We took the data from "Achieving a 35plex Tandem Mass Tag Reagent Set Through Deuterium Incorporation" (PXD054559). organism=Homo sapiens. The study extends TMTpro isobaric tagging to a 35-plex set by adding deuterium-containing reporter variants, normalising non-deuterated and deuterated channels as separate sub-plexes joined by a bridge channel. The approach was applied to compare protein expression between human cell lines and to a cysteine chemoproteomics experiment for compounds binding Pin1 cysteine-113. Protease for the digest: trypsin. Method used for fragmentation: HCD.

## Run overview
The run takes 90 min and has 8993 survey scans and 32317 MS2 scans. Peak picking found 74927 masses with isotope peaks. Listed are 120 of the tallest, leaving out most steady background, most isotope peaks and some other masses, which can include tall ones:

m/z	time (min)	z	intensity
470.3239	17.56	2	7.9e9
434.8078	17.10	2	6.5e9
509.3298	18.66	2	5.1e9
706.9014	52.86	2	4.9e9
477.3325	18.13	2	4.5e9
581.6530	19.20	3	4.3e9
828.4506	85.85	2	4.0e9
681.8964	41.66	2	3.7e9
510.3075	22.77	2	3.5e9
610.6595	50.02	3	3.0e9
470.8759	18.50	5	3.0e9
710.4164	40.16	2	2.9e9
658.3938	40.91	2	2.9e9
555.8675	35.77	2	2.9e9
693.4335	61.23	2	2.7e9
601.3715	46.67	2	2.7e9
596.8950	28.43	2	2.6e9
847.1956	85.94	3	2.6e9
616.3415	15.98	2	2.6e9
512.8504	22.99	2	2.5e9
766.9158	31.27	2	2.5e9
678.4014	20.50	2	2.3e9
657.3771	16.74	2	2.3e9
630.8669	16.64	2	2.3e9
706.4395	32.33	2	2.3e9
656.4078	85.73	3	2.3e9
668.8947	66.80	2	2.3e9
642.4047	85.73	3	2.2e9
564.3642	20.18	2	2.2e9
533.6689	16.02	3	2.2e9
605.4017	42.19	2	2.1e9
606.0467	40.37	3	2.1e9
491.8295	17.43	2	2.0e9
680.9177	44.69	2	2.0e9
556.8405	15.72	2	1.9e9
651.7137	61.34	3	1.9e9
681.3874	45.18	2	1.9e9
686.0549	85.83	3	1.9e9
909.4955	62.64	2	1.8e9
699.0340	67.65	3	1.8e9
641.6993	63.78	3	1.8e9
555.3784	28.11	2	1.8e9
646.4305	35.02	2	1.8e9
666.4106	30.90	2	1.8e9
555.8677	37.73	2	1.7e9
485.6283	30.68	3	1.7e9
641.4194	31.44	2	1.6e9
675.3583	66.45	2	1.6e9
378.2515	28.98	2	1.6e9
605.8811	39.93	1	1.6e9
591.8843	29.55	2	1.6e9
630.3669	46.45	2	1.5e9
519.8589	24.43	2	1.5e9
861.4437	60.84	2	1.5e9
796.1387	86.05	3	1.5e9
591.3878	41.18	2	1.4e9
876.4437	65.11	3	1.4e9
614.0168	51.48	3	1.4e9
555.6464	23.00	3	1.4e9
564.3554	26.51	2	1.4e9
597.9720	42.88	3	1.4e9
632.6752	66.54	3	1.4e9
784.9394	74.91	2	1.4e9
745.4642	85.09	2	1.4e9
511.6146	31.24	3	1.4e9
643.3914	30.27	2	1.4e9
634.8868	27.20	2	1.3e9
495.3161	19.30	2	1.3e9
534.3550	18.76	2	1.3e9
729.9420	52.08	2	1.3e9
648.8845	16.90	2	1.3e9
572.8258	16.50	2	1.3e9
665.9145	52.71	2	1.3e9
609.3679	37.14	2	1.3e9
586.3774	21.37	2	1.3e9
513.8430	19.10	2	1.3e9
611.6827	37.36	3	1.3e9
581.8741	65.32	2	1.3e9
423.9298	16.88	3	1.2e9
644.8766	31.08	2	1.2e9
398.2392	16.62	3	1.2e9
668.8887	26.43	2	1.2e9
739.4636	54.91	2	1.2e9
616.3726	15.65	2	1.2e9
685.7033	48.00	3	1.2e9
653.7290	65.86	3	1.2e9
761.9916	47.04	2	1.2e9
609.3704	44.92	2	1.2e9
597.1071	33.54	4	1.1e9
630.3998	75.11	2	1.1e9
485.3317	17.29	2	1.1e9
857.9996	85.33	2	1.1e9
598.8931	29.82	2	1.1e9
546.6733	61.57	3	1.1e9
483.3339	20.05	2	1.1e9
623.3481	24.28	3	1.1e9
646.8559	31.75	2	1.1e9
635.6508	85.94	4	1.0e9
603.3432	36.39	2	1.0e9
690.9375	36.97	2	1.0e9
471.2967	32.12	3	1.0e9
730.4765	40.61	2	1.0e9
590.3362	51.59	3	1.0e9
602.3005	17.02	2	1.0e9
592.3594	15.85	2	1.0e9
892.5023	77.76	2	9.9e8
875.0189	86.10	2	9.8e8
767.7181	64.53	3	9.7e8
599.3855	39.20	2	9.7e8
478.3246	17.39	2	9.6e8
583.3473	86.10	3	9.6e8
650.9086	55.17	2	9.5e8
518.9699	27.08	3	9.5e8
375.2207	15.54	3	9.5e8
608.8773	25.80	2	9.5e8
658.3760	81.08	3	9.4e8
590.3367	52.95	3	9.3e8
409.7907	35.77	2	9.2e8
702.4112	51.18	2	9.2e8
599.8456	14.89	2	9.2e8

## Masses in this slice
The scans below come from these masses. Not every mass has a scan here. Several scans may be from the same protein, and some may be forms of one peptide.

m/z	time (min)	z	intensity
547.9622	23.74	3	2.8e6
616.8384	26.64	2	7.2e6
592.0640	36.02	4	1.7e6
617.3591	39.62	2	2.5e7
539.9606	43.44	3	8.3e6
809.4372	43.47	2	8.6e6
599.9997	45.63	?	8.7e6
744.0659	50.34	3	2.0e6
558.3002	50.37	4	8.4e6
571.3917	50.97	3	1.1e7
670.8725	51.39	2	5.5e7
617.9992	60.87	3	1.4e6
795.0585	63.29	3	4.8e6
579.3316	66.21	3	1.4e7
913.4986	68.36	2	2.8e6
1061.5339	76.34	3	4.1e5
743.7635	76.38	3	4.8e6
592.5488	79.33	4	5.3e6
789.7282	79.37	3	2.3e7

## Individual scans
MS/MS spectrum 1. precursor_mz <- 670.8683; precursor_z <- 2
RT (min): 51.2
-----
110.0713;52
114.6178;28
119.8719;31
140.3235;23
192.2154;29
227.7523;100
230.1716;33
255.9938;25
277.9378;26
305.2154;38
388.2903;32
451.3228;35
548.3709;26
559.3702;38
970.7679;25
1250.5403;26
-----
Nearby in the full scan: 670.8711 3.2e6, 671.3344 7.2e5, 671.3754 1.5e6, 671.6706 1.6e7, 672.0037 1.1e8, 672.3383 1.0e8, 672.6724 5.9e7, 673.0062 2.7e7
Rank 1: none found

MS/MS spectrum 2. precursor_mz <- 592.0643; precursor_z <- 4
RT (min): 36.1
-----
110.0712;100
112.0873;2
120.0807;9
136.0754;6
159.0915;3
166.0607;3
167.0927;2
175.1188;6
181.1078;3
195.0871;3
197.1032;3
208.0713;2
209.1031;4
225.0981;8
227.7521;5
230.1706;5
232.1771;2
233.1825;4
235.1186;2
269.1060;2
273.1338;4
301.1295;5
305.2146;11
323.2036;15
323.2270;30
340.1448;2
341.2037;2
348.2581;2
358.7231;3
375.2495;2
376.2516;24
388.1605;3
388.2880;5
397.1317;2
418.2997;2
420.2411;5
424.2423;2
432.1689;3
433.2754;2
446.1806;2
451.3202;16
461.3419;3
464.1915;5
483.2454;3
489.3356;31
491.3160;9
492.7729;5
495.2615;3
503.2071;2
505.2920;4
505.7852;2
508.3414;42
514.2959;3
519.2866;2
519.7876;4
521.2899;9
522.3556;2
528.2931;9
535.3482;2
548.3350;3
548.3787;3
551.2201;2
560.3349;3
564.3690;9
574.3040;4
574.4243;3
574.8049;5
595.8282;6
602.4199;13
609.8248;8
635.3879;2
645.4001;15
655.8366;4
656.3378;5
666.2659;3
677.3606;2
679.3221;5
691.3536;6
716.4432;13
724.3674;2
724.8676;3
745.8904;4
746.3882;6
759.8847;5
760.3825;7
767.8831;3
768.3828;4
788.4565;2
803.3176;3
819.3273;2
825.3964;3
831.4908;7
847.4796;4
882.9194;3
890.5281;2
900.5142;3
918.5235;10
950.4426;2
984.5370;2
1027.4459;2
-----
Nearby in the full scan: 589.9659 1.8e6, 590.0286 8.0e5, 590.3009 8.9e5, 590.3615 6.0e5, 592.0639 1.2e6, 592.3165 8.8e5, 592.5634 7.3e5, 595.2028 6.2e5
Rank 1: [TMTpro]-ALLNN[Deamidated]SHYYHMAHGK[TMTpro], likely, 80%; [TMTpro]-ALLN[Deamidated]NSHYYHMAHGK[TMTpro], long shot, 15%
These differ only in where the modification sits.
Protein: Dihydrolipoyl dehydrogenase, mitochondrial (DLD, P09622)
Ions assigned for the first candidate:
ion	m/z
immonium H	110.07
immonium Y	136.08
internal HG-CO	167.09
internal AH-CO	181.11
internal HG	195.09
internal SH-CO	197.10
internal AH	209.10
internal SH	225.10
internal HM	269.11
internal HY-CO	273.13
internal HY	301.13
tag ion	305.21
y3²⁺	323.20
internal HMA	340.14
a1	348.26
y4²⁺	358.72
b1	376.25
internal SHY	388.16
y5²⁺	424.24
internal YHM	432.17
y1	451.32
a2	461.34
internal HYY	464.19
y9³⁺	483.25
b2	489.34
y2-NH3	491.32
y6²⁺	492.77
internal YHMA	503.21
y2	508.34
b7-H2O²⁺	519.29
b7²⁺	528.29
y7²⁺	574.30
a3	574.42
y7²⁺ isotope	574.80
b3	602.42
b8²⁺	609.82
y3	645.40
y8²⁺	655.84
y8²⁺ isotope	656.34
b9²⁺	691.35
y4	716.44
y9²⁺	724.37
y9²⁺ isotope	724.87
b10²⁺	759.88
b10²⁺ isotope	760.38
y10²⁺	767.88
y10²⁺ isotope	768.38
b5	831.49
y5	847.48
a6	890.53
b6-H2O	900.51
b6	918.52
y6	984.54

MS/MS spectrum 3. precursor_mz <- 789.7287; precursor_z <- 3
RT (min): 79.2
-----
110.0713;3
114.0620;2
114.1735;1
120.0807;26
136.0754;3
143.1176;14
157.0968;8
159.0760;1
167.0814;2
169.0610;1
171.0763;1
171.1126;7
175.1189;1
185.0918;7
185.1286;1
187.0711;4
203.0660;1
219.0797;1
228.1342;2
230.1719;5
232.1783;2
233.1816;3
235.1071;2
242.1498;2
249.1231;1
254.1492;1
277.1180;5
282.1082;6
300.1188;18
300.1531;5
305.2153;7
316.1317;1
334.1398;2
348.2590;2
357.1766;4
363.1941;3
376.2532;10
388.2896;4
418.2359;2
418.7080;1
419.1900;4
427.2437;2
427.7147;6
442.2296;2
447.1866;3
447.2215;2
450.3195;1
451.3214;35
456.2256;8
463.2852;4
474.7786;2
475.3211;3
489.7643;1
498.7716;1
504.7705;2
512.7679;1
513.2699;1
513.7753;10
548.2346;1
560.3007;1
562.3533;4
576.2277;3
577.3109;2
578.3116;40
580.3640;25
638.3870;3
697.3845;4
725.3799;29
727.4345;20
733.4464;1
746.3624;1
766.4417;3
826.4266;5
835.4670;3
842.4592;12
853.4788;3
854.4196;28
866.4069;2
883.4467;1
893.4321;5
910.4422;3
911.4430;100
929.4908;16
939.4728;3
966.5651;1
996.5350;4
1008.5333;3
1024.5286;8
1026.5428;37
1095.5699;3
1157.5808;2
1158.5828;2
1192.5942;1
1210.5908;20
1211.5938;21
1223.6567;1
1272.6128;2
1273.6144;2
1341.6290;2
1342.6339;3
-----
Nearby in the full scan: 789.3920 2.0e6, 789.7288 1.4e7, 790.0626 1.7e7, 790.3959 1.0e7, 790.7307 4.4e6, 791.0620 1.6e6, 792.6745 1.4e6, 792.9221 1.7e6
Rank 1: [TMTpro]-ASDFEGIADMPSDFEK[TMTpro], near certain, 99%
Protein: 5'-3' exoribonuclease 2 (XRN2, Q9H0D6)
Ions assigned:
ion	m/z
immonium F	120.08
internal GI-CO	143.12
internal PS-CO	157.10
internal EG-CO	159.08
internal PS-H2O	167.08
internal EG-H2O	169.06
internal GI	171.11
internal PS	185.09
internal IA	185.13
internal EG	187.07
internal SD	203.07
internal GIA	242.15
internal FE-CO	249.12
internal FE	277.12
internal PSD-H2O	282.11
internal PSD	300.12
internal EGI	300.15
tag ion	305.22
internal MPS	316.13
internal FEG	334.14
a1	348.26
internal GIAD	357.18
b1	376.25
internal PSDF	447.19
internal FEGI	447.22
y1	451.32
b2	463.29
y6-H2O²⁺	504.77
y6²⁺	513.78
b3-H2O	560.30
y2-H2O	562.35
internal PSDFE	576.23
b3	578.31
y2	580.36
a4	697.38
b4	725.38
y3	727.43
a5	826.43
y4	842.46
b5	854.42
a6	883.45
b6-H2O	893.43
b6	911.44
y5	929.49
a7	996.54
y6-H2O	1008.53
b7	1024.53
y6	1026.54
b8	1095.57
y7	1157.58
y7 isotope	1158.58
b9-H2O	1192.59
b9	1210.59
b9 isotope	1211.59
y8	1272.61
y8 isotope	1273.61
b10	1341.63

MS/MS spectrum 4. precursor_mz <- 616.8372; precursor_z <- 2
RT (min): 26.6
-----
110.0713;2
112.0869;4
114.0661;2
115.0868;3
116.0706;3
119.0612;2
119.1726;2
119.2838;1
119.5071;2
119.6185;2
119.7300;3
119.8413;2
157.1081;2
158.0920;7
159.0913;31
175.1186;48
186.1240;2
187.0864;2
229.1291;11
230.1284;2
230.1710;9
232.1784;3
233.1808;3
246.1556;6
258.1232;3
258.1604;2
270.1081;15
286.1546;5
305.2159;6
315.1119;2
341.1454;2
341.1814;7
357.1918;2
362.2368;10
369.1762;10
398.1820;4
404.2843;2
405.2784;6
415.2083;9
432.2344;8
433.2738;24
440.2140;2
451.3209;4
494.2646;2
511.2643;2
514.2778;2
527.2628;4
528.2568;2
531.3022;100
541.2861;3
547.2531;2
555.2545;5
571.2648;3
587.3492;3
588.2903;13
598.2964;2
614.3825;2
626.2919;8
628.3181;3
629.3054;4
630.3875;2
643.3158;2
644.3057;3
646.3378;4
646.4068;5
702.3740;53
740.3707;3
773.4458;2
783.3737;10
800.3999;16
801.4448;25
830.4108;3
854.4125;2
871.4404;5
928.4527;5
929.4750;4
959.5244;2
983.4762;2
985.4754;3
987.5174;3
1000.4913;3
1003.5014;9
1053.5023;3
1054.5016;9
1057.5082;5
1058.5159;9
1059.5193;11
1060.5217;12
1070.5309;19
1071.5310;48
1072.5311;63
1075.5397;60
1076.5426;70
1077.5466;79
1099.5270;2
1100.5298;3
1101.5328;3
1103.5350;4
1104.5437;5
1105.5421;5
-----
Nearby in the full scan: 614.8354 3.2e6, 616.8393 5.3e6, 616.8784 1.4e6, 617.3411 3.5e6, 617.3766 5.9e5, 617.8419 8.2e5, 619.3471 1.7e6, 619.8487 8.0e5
Rank 1: [TMTpro]-GAPGDVWAR, near certain, 99%
Protein: Beta-1,3-galactosyltransferase 6 (B3GALT6, Q96L58)
Ions assigned:
ion	m/z
immonium R-NH3	112.09
y1-H2O	157.11
y1-NH3	158.09
immonium W	159.09
y1	175.12
y2-NH3	229.13
y2	246.16
internal PGD	270.11
tag ion	305.22
internal APGD	341.15
internal VWA	357.19
b1	362.24
internal PGDV	369.18
a2	405.28
y3-NH3	415.21
y3	432.23
b2	433.27
y4-NH3	514.28
y4	531.30
internal PGDVW	555.25
b4	587.35
internal PGDVWA	626.29
y5-H2O	628.32
y5-NH3	629.31
y5	646.34
b5	702.37
a6	773.45
y7-NH3	783.37
y7	800.40
b6	801.44
y8-NH3	854.41
y8	871.44
a7	959.52
b7	987.52

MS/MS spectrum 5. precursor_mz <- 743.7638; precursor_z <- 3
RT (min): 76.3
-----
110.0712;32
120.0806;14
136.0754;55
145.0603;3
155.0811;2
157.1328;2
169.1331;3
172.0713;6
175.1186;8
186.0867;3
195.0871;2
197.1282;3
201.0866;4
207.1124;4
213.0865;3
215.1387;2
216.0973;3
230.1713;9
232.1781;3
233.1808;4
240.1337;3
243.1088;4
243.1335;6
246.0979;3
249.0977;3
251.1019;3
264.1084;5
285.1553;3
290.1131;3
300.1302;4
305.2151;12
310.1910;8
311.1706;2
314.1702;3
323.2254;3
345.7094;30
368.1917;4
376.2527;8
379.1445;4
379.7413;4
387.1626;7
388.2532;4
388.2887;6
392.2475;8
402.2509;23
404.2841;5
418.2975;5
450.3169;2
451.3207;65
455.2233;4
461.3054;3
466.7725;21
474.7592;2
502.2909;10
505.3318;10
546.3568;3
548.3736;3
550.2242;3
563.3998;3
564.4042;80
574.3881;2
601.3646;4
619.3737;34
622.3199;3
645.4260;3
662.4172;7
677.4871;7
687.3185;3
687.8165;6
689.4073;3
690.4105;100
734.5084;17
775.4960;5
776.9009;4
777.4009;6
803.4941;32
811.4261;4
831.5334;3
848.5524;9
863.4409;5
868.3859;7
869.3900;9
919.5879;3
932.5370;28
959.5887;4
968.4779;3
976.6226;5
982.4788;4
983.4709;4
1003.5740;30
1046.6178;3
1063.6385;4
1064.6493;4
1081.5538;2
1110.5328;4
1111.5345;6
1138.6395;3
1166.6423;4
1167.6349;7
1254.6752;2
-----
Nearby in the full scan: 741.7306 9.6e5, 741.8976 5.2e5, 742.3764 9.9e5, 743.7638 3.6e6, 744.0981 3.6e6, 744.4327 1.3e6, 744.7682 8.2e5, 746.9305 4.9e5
Rank 1: [TMTpro]-SINAIEAYSGANGILK[TMTpro], near certain, 99%
Protein: 3-hydroxyisobutyrate dehydrogenase, mitochondrial (HIBADH, P31937)
Ions assigned:
ion	m/z
immonium Y	136.08
internal SG	145.06
internal NG	172.07
internal NA	186.09
internal EA	201.09
internal IE-CO	215.14
internal SGA	216.10
internal GAN	243.11
internal IE	243.13
internal YS	251.10
internal NGI	285.16
internal GANG	300.13
tag ion	305.22
internal AIE	314.17
b1	392.25
y1	451.32
b2	505.33
y2	564.40
b3-H2O	601.36
b3	619.37
a4	662.42
y3	677.49
b4	690.41
y4	734.51
a5	775.50
b5	803.49
y5-NH3	831.53
y5	848.55
y6	919.59
b6	932.54
y7-NH3	959.59
b7	1003.57
y8-NH3	1046.62
y8	1063.64
y8 isotope	1064.65
a8	1138.64
b8	1166.64

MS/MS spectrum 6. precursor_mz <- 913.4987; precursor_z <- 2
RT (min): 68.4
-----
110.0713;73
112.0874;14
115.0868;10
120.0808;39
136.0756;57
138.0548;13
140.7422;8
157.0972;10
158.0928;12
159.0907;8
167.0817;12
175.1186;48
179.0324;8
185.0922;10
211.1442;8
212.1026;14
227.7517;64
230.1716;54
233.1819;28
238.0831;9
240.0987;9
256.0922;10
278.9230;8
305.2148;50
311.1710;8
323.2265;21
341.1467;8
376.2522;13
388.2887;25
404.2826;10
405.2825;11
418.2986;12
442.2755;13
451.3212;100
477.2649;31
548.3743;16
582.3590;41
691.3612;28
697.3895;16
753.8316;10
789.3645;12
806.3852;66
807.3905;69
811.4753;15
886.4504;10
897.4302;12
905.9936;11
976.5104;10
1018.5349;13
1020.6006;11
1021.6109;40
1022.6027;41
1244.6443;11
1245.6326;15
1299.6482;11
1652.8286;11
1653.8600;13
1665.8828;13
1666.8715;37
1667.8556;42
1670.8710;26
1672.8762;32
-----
Rank 1: [TMTpro]-GDVDDPLLDMK[TMTpro], near certain, 99%
Protein: KAT8 regulatory NSL complex subunit 3 (KANSL3, Q9P2N6)
Ions assigned:
ion	m/z
tag ion	305.21
y1	451.32
b2	477.26
y2	582.36
b4	691.36
y3	697.39
b5	806.39
b5 isotope	807.39
y6	1020.60
b9	1244.64

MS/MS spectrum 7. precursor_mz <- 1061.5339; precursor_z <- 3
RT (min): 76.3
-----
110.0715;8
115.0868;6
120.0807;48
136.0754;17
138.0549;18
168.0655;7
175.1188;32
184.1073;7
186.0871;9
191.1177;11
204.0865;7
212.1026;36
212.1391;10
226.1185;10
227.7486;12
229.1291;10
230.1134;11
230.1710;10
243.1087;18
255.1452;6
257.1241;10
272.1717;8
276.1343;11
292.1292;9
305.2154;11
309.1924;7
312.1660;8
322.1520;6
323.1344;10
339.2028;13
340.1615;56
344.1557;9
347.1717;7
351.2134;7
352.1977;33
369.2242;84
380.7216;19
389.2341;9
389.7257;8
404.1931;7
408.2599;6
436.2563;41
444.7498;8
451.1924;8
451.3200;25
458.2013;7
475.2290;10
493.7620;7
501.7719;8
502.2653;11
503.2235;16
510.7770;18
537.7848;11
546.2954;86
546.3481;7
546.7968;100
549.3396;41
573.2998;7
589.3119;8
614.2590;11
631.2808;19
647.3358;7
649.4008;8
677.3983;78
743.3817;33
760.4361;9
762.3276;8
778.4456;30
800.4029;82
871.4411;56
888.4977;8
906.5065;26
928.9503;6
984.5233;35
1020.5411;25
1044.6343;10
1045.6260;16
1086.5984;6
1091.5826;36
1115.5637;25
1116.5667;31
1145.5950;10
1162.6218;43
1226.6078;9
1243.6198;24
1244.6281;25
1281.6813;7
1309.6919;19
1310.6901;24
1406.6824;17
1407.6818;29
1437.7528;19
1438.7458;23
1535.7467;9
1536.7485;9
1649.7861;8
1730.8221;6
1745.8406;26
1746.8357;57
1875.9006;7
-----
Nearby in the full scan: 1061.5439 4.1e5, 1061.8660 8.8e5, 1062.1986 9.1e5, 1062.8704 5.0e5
Rank 1: [TMTpro]-MLQTQNAAFQPNQYQMLAGPGGYPPR, near certain, 99%
Protein: 5'-3' exoribonuclease 2 (XRN2, Q9H0D6)
Ions assigned:
ion	m/z
immonium F	120.08
immonium Y	136.08
y1	175.12
internal PN-CO	184.11
internal NA	186.09
internal PN	212.10
internal QP	226.12
internal QT	230.11
internal QN	243.11
y2-NH3	255.15
internal NAA	257.12
y2	272.17
internal FQ	276.13
internal QY	292.13
tag ion	305.22
internal LAGP	339.20
internal QPN	340.16
internal TQN	344.16
internal AFQ	347.17
y3-H2O	351.21
y3-NH3	352.20
y3	369.22
internal NAAF	404.19
a1	408.26
b1	436.26
internal PNQY	503.22
b2	549.34
y5	589.31
internal PNQYQ	631.28
a3	649.40
b3	677.40
y7	743.38
b4-H2O	760.44
internal PNQYQM	762.33
b4	778.45
y8	800.40
y9	871.44
b5-H2O	888.50
b5	906.51
y17-NH3²⁺	928.95
y10	984.52
b6	1020.54
b7	1091.58
y11	1115.56
y11 isotope	1116.57
b8-NH3	1145.60
b8	1162.62
y12-NH3	1226.61
y12	1243.62
y12 isotope	1244.63
b9	1309.69
b9 isotope	1310.69
y13	1406.68
b10	1437.75
b10 isotope	1438.75
y16	1745.84

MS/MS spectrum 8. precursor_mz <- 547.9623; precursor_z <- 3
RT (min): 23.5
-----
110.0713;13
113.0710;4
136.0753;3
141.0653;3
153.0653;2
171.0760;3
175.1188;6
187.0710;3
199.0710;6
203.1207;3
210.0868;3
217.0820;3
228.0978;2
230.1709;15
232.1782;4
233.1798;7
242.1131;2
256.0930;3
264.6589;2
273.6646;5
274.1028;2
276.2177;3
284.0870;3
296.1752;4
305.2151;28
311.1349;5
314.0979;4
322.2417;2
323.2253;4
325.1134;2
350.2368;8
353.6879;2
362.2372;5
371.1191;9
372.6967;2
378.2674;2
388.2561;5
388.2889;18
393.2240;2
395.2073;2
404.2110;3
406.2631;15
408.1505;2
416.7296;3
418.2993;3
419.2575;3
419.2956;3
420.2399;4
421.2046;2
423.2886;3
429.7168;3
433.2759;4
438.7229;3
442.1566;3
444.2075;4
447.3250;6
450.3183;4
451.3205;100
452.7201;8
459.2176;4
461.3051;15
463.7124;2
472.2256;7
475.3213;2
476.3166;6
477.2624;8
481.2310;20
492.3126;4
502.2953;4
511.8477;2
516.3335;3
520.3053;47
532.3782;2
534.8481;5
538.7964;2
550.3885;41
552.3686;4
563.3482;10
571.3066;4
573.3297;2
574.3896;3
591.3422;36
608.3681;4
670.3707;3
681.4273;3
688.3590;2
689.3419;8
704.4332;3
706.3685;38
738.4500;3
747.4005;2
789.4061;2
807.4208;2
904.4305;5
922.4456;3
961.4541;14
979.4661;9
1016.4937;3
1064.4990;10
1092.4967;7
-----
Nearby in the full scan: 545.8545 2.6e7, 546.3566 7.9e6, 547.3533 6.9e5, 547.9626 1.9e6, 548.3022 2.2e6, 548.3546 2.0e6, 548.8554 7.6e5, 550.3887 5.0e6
Rank 1: [TMTpro]-TNADTD[Dehydrated]GMVK[TMTpro], toss-up, 60%; [TMTpro]-TNADT[Dehydrated]DGMVK[TMTpro], long shot, 25%
These differ only in where the modification sits.
Protein: Dihydrolipoyl dehydrogenase, mitochondrial (DLD, P09622)
Ions assigned for the first candidate:
ion	m/z
internal TD[Dehydrated]-CO	171.08
internal AD	187.07
internal TD[Dehydrated]	199.07
internal DT	217.08
internal TD[Dehydrated]G	256.09
tag ion	305.22
internal DTD[Dehydrated]	314.10
internal DTD[Dehydrated]G	371.12
a1	378.27
b1	406.26
y1	451.32
a2	492.31
b2-H2O	502.30
b2	520.31
y2-H2O	532.38
y2	550.39
a3	563.35
b3-H2O	573.33
b3	591.34
y3	681.43
b4-H2O	688.36
b4-NH3	689.34
b4	706.37
y4	738.45
b5-H2O	789.41
b5	807.42
b6	904.43
b7	961.45
a8	1064.50
b8	1092.50

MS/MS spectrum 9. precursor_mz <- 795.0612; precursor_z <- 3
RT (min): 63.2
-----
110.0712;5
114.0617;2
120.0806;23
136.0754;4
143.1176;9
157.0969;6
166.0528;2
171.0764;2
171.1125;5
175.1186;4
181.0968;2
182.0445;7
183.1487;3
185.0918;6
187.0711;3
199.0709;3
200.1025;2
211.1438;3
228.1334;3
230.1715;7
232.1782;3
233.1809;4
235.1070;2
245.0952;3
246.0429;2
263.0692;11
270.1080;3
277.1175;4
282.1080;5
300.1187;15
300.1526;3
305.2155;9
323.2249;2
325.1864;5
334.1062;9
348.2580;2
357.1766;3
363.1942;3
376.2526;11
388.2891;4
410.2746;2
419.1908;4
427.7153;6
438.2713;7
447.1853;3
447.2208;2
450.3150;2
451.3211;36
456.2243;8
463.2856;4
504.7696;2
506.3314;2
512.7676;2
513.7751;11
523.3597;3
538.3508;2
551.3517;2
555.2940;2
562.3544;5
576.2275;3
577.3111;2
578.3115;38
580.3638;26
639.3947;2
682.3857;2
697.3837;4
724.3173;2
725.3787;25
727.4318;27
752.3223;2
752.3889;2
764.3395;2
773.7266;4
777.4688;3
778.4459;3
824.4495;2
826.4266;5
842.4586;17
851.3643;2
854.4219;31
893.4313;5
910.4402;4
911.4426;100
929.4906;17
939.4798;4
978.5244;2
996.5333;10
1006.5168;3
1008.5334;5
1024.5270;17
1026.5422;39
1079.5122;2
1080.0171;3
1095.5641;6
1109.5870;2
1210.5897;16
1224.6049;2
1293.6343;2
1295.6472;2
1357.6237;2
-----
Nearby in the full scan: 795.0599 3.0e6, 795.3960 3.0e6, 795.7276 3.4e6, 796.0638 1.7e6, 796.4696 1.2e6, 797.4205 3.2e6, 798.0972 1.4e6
Against scan 3, this peptide measures about 16.00 Da heavier. Recurring here: scan 3's b9, y1, y2, y3, y4, y5, y6 and y6²⁺. Moved by the same mass: scan 3's b10 to 1357.62.
Rank 1: [TMTpro]-ASDFEGIADM[Oxidation]PSDFEK[TMTpro], near certain, 99%
Protein: 5'-3' exoribonuclease 2 (XRN2, Q9H0D6)
Ions assigned:
ion	m/z
immonium F	120.08
internal GI-CO	143.12
internal PS-CO	157.10
internal GI	171.11
internal PS	185.09
internal EG	187.07
internal M[Oxidation]P	245.10
internal DM[Oxidation]	263.07
internal FE	277.12
internal PSD-H2O	282.11
internal PSD	300.12
tag ion	305.22
internal ADM[Oxidation]	334.11
a1	348.26
internal GIAD	357.18
b1	376.25
internal PSDF	447.19
internal FEGI	447.22
y1	451.32
b2	463.29
y6-H2O²⁺	504.77
y6²⁺	513.78
y2-H2O	562.35
internal PSDFE	576.23
b3	578.31
y2	580.36
a4	697.38
b4	725.38
y3	727.43
precursor-CH4SO³⁺	773.73
y4-H2O	824.45
a5	826.43
y4	842.46
b5	854.42
b6-H2O	893.43
b6	911.44
y5	929.49
a7	996.53
b7-H2O	1006.52
y6-H2O	1008.53
b7	1024.53
y6	1026.54
b8	1095.56
y7-CH4SO	1109.59
b9	1210.59
y8-CH4SO	1224.60
b10-CH4SO	1293.63
y9-CH4SO	1295.65
b10	1357.62

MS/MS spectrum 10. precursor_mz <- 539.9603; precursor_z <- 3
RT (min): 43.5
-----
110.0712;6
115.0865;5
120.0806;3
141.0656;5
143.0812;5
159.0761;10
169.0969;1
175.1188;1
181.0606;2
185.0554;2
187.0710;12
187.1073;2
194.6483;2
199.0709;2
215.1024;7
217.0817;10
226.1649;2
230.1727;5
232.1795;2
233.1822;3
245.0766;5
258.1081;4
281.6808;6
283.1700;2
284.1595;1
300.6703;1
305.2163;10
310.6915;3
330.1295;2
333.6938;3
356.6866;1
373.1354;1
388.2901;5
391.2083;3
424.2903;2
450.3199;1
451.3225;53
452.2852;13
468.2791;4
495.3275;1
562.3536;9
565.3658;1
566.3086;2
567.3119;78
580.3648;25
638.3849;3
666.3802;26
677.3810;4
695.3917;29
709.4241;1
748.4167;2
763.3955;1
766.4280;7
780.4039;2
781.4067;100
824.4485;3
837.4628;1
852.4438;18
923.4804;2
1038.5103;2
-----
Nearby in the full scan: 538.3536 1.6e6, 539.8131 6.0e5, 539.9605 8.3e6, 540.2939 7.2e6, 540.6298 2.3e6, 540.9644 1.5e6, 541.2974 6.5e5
Rank 1: [TMTpro]-FDVDAADEK[TMTpro], near certain, 99%
Protein: 5'-3' exoribonuclease 2 (XRN2, Q9H0D6)
Ions assigned:
ion	m/z
internal AA-CO	115.09
immonium F	120.08
internal AA	143.08
internal DA-CO	159.08
internal DA	187.07
internal DV-CO	187.11
internal DV	215.10
internal DE-CO	217.08
y1²⁺	226.16
internal DE	245.08
internal DAA	258.11
y2-H2O²⁺	281.68
tag ion	305.22
internal DVD	330.13
internal DAAD	373.14
a1	424.29
y1	451.32
b1	452.29
y2-H2O	562.35
b2	567.31
y2	580.36
a3	638.38
b3	666.38
y3-H2O	677.38
y3	695.39
y4-H2O	748.42
b4-H2O	763.40
y4	766.43
b4	781.41
a5	824.45
y5	837.46
b5	852.44
b6	923.48
b7	1038.51

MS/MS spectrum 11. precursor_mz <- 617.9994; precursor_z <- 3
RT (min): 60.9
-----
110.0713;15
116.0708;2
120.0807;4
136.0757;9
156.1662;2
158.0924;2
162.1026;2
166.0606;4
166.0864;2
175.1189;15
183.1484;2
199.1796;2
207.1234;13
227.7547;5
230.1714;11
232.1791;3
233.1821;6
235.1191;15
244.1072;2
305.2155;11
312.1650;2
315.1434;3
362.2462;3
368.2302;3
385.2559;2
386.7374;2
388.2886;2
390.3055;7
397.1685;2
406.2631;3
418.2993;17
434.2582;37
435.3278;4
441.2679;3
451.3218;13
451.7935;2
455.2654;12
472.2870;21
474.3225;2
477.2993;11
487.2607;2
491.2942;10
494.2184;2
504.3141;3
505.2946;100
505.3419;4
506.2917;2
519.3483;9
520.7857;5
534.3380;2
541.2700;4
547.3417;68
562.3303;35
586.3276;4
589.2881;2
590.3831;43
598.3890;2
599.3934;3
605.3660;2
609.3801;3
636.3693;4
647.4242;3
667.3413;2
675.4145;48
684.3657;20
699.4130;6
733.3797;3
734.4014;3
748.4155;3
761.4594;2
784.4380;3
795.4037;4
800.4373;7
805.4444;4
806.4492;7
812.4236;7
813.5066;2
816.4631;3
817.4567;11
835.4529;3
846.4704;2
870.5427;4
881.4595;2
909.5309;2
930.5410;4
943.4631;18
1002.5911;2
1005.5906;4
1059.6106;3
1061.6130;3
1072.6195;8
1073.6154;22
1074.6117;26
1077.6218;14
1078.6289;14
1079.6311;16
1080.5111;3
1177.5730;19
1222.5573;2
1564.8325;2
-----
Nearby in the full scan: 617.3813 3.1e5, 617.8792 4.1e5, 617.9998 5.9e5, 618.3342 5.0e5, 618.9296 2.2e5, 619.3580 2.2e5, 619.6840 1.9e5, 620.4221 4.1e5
Rank 1: [TMTpro]-WAIPHMQPDSPLR, near certain, 99%
Protein: Retrotransposon Gag-like protein 6 (RTL6, Q6ICC9)
Ions assigned:
ion	m/z
immonium H	110.07
y1-NH3	158.09
y1	175.12
tag ion	305.22
y3-NH3	368.23
y3	385.26
internal PDSP	397.17
b5²⁺	455.27
y4	472.29
b1	491.29
internal PHMQ	494.22
b6²⁺	520.79
a2	534.34
b2	562.33
y10²⁺	589.29
a3	647.42
y6-NH3	667.34
b3	675.41
y6	684.37
y7-NH3	795.40
y7	812.42
b5	909.53
y8	943.46
y9	1080.51
y10	1177.57

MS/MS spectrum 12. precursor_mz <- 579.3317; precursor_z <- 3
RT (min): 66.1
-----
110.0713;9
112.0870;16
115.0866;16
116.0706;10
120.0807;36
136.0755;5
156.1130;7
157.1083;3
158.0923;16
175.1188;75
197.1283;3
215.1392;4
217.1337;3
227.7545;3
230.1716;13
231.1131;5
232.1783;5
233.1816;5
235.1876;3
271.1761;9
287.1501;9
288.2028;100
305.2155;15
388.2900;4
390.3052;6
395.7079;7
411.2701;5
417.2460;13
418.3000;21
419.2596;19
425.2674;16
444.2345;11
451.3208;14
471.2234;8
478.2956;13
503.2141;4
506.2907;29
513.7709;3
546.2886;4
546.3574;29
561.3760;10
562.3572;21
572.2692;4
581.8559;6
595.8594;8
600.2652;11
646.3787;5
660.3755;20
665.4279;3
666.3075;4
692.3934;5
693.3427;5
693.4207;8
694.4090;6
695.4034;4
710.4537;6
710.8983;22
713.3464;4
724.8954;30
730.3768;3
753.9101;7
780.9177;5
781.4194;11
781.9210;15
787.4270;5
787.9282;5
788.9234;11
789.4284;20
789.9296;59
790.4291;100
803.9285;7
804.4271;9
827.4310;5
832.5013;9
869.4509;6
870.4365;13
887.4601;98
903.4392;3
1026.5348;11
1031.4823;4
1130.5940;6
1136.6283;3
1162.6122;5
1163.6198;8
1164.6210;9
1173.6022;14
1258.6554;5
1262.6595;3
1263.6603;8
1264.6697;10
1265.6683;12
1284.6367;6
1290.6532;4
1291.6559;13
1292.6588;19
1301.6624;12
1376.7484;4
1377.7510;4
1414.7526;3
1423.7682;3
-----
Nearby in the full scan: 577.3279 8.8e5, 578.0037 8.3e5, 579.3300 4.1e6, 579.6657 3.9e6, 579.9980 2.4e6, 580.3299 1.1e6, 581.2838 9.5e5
Rank 1: [TMTpro]-LQFRPPFEEIR, near certain, 99%
Protein: Cytoplasmic dynein 2 heavy chain 1 (DYNC2H1, Q8NCM8)
Ions assigned:
ion	m/z
immonium R-NH3	112.09
immonium F	120.08
y1-H2O	157.11
y1-NH3	158.09
y1	175.12
y2-NH3	271.18
y2	288.20
tag ion	305.22
a1	390.31
y6²⁺	395.71
y3	417.25
b1	418.30
b4²⁺	425.27
y7²⁺	444.23
internal PPFE	471.22
internal PFEE	503.21
y8-NH3²⁺	513.77
y4	546.29
b2	546.36
b7²⁺	595.86
internal PPFEE	600.27
b8²⁺	660.38
a3	665.43
b3	693.42
internal PPFEEI	713.35
b9²⁺	724.90
b4-NH3	832.50
y7-H2O	869.45
y7-NH3	870.44
y7	887.46
y8-NH3	1026.53
y9-NH3	1173.60
y10-NH3	1301.66

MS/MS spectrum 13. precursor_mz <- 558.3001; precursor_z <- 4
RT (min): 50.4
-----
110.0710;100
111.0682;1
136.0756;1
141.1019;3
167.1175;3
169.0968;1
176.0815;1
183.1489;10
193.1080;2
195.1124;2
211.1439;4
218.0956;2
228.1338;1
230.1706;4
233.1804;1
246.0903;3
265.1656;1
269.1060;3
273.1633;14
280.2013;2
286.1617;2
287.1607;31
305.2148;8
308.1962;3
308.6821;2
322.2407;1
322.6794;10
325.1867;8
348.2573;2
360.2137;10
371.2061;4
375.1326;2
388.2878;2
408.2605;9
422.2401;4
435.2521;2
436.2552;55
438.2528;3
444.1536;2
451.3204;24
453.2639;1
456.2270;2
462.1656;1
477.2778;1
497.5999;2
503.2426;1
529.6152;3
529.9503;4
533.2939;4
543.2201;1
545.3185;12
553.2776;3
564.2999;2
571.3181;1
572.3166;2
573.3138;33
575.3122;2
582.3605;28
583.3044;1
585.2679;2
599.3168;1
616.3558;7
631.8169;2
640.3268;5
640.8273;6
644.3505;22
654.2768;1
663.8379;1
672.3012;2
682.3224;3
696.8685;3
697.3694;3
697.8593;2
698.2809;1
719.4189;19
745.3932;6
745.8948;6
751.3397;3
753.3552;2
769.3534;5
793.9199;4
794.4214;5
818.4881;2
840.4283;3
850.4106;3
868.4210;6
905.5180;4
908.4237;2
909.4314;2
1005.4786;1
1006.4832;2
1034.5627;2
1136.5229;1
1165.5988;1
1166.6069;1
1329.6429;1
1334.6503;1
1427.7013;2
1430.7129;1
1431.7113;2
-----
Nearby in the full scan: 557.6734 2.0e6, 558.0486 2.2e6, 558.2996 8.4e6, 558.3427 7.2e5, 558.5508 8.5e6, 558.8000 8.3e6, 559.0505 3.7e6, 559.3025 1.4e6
Rank 1: [TMTpro]-MHAPPINMESVHMK[TMTpro], near certain, 99%
Protein: Coatomer subunit delta (ARCN1, P48444)
Ions assigned:
ion	m/z
immonium H	110.07
internal AP-CO	141.10
internal PP-CO	167.12
internal AP	169.10
internal PI-CO	183.15
internal PP	195.11
internal PI	211.14
internal NM-CO	218.10
internal IN	228.13
internal NM	246.09
internal HM	269.11
b2²⁺	287.16
tag ion	305.21
internal PPI	308.20
b3²⁺	322.68
internal PIN	325.19
y3²⁺	360.21
b4²⁺	371.21
internal NME	375.13
a1	408.26
internal PPIN	422.24
b1	436.26
y1	451.32
y5²⁺	453.26
internal PINM	456.23
internal NMES	462.17
y11³⁺	529.62
y11³⁺ isotope	529.95
b7²⁺	533.29
a2	545.32
internal PPINM	553.28
b2	573.31
y2	582.36
y7²⁺	583.30
internal PINME	585.27
a3	616.36
y8-NH3²⁺	631.82
y8²⁺	640.33
y8²⁺ isotope	640.83
b3	644.35
internal PINMES	672.30
internal PPINME	682.32
y9²⁺	696.87
y9²⁺ isotope	697.37
y3	719.42
y10²⁺	745.39
y10²⁺ isotope	745.89
y11²⁺	793.92
y11²⁺ isotope	794.42
y4	818.49
y5	905.52
y6	1034.56
y7	1165.60
y7 isotope	1166.61

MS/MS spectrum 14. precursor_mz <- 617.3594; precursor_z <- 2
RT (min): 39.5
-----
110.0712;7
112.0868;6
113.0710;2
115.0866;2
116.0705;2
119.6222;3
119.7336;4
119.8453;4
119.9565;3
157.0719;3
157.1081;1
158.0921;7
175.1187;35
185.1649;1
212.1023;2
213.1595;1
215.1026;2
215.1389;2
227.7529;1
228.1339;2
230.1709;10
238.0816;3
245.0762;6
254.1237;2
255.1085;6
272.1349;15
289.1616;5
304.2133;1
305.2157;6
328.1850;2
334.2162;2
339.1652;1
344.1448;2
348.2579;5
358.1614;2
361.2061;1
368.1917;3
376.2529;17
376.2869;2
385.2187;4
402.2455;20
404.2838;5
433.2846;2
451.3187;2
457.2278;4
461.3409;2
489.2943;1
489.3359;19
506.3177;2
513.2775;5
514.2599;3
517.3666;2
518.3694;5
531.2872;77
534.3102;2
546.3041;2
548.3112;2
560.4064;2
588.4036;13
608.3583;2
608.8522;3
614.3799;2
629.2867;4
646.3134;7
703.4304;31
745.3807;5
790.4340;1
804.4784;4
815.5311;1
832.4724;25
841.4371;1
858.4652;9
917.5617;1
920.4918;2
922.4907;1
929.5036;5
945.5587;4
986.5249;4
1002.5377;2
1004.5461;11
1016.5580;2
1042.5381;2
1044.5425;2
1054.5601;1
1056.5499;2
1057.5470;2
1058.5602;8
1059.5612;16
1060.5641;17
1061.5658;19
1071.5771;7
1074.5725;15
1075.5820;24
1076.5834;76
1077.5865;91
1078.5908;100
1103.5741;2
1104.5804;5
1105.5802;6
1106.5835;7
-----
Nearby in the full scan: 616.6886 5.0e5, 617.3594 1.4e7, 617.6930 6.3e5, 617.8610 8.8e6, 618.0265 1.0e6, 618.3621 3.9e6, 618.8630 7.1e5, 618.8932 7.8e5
Rank 1: [TMTpro]-ALVDELNR, near certain, 99%
Protein: Cytoplasmic dynein 2 heavy chain 1 (DYNC2H1, Q8NCM8)
Ions assigned:
ion	m/z
immonium R-NH3	112.09
y1-H2O	157.11
y1-NH3	158.09
y1	175.12
y2-NH3	272.13
y2	289.16
tag ion	305.22
internal LVD	328.19
internal VDE	344.14
a1	348.26
internal DEL	358.16
b1	376.25
y3-NH3	385.22
y3	402.25
internal LVDE	457.23
a2	461.34
b2	489.34
y4-H2O	513.28
y4-NH3	514.26
y4	531.29
a3	560.41
b3	588.40
precursor-H2O²⁺	608.36
y5-NH3	629.29
y5	646.31
b4	703.43
y6	745.38
a5	804.48
b5	832.47
y7-NH3	841.44
y7	858.47
a6	917.56
b6	945.56

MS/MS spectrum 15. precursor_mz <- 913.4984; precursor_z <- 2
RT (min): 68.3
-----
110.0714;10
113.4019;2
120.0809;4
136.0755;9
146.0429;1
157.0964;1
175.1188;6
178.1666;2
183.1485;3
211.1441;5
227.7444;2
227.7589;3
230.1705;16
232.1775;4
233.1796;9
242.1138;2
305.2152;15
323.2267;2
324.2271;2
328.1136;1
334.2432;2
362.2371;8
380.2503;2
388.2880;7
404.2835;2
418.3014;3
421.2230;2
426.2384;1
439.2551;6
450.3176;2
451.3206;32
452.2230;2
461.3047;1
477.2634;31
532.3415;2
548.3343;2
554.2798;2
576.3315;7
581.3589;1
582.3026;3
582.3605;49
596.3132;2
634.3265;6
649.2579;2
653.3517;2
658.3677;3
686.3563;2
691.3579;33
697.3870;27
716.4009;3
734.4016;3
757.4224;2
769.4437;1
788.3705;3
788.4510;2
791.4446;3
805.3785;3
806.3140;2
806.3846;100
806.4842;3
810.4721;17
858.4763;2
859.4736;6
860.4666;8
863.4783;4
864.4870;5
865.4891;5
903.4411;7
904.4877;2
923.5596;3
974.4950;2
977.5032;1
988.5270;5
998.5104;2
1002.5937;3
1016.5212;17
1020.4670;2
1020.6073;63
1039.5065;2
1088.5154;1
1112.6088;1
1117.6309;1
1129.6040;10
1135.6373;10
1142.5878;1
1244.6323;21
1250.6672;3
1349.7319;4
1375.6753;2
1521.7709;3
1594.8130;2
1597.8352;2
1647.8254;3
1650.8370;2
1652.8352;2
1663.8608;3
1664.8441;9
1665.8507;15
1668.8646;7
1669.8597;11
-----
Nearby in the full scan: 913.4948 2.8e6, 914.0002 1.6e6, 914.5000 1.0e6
The same precursor as scan 6 and at about the same time. Shared peaks include that scan's b2, b4, b5, b9, y1, y2, y3 and y6.
Rank 1: [TMTpro]-GDVDDPLLDMK[TMTpro], near certain, 99%
Protein: KAT8 regulatory NSL complex subunit 3 (KANSL3, Q9P2N6)
Ions assigned:
ion	m/z
internal PL-CO	183.15
internal PL	211.14
tag ion	305.22
internal PLL	324.23
internal DDP	328.11
a1	334.24
b1	362.24
internal DPLL	439.26
y1	451.32
b2	477.26
a3	548.33
b3	576.33
y2	582.36
b4	691.36
y3	697.39
b5-H2O	788.37
b5	806.38
y4	810.47
b6	903.44
precursor-H2O²⁺	904.49
y5	923.56
a7	988.53
b7-H2O	998.51
y6-H2O	1002.59
b7	1016.52
y6	1020.61
y7-H2O	1117.63
b8	1129.60
y7	1135.64
b9	1244.63
y8	1250.67
y9	1349.73
b10	1375.68

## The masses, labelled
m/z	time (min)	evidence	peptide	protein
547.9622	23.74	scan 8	[TMTpro]-TNADTD[Dehydrated]GMVK[TMTpro] (site uncertain)	DLD
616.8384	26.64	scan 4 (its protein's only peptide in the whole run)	[TMTpro]-GAPGDVWAR	B3GALT6 (rests on one peptide)
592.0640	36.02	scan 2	[TMTpro]-ALLNN[Deamidated]SHYYHMAHGK[TMTpro] (site uncertain)	DLD
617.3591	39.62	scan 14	[TMTpro]-ALVDELNR	DYNC2H1
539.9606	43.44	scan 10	[TMTpro]-FDVDAADEK[TMTpro]	XRN2
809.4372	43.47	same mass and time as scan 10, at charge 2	[TMTpro]-FDVDAADEK[TMTpro]	XRN2
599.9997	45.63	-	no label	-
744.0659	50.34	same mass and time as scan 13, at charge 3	[TMTpro]-MHAPPINMESVHMK[TMTpro]	ARCN1
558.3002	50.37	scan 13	[TMTpro]-MHAPPINMESVHMK[TMTpro]	ARCN1
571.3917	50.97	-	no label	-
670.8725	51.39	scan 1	no label	-
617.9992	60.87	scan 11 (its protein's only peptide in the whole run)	[TMTpro]-WAIPHMQPDSPLR	RTL6 (rests on one peptide)
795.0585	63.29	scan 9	[TMTpro]-ASDFEGIADM[Oxidation]PSDFEK[TMTpro]	XRN2
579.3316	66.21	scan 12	[TMTpro]-LQFRPPFEEIR	DYNC2H1
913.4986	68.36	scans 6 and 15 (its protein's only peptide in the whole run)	[TMTpro]-GDVDDPLLDMK[TMTpro]	KANSL3 (rests on one peptide)
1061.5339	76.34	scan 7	[TMTpro]-MLQTQNAAFQPNQYQMLAGPGGYPPR	XRN2
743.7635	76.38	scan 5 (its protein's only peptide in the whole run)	[TMTpro]-SINAIEAYSGANGILK[TMTpro]	HIBADH (rests on one peptide)
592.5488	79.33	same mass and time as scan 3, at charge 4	[TMTpro]-ASDFEGIADMPSDFEK[TMTpro]	XRN2
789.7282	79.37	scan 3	[TMTpro]-ASDFEGIADMPSDFEK[TMTpro]	XRN2

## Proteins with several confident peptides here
- Scans 2 and 8: 2 peptides of Dihydrolipoyl dehydrogenase, mitochondrial (DLD, P09622). These scans cover residues 90-104 and 431-440 of its 509 residues.
- Scans 3, 7, 9 and 10: 3 peptides of 5'-3' exoribonuclease 2 (XRN2, Q9H0D6). These scans cover residues 525-533, 572-587 and 896-921 of its 950 residues.
- Scans 12 and 14: 2 peptides of Cytoplasmic dynein 2 heavy chain 1 (DYNC2H1, Q8NCM8). These scans cover residues 786-796 and 2909-2916 of its 4307 residues.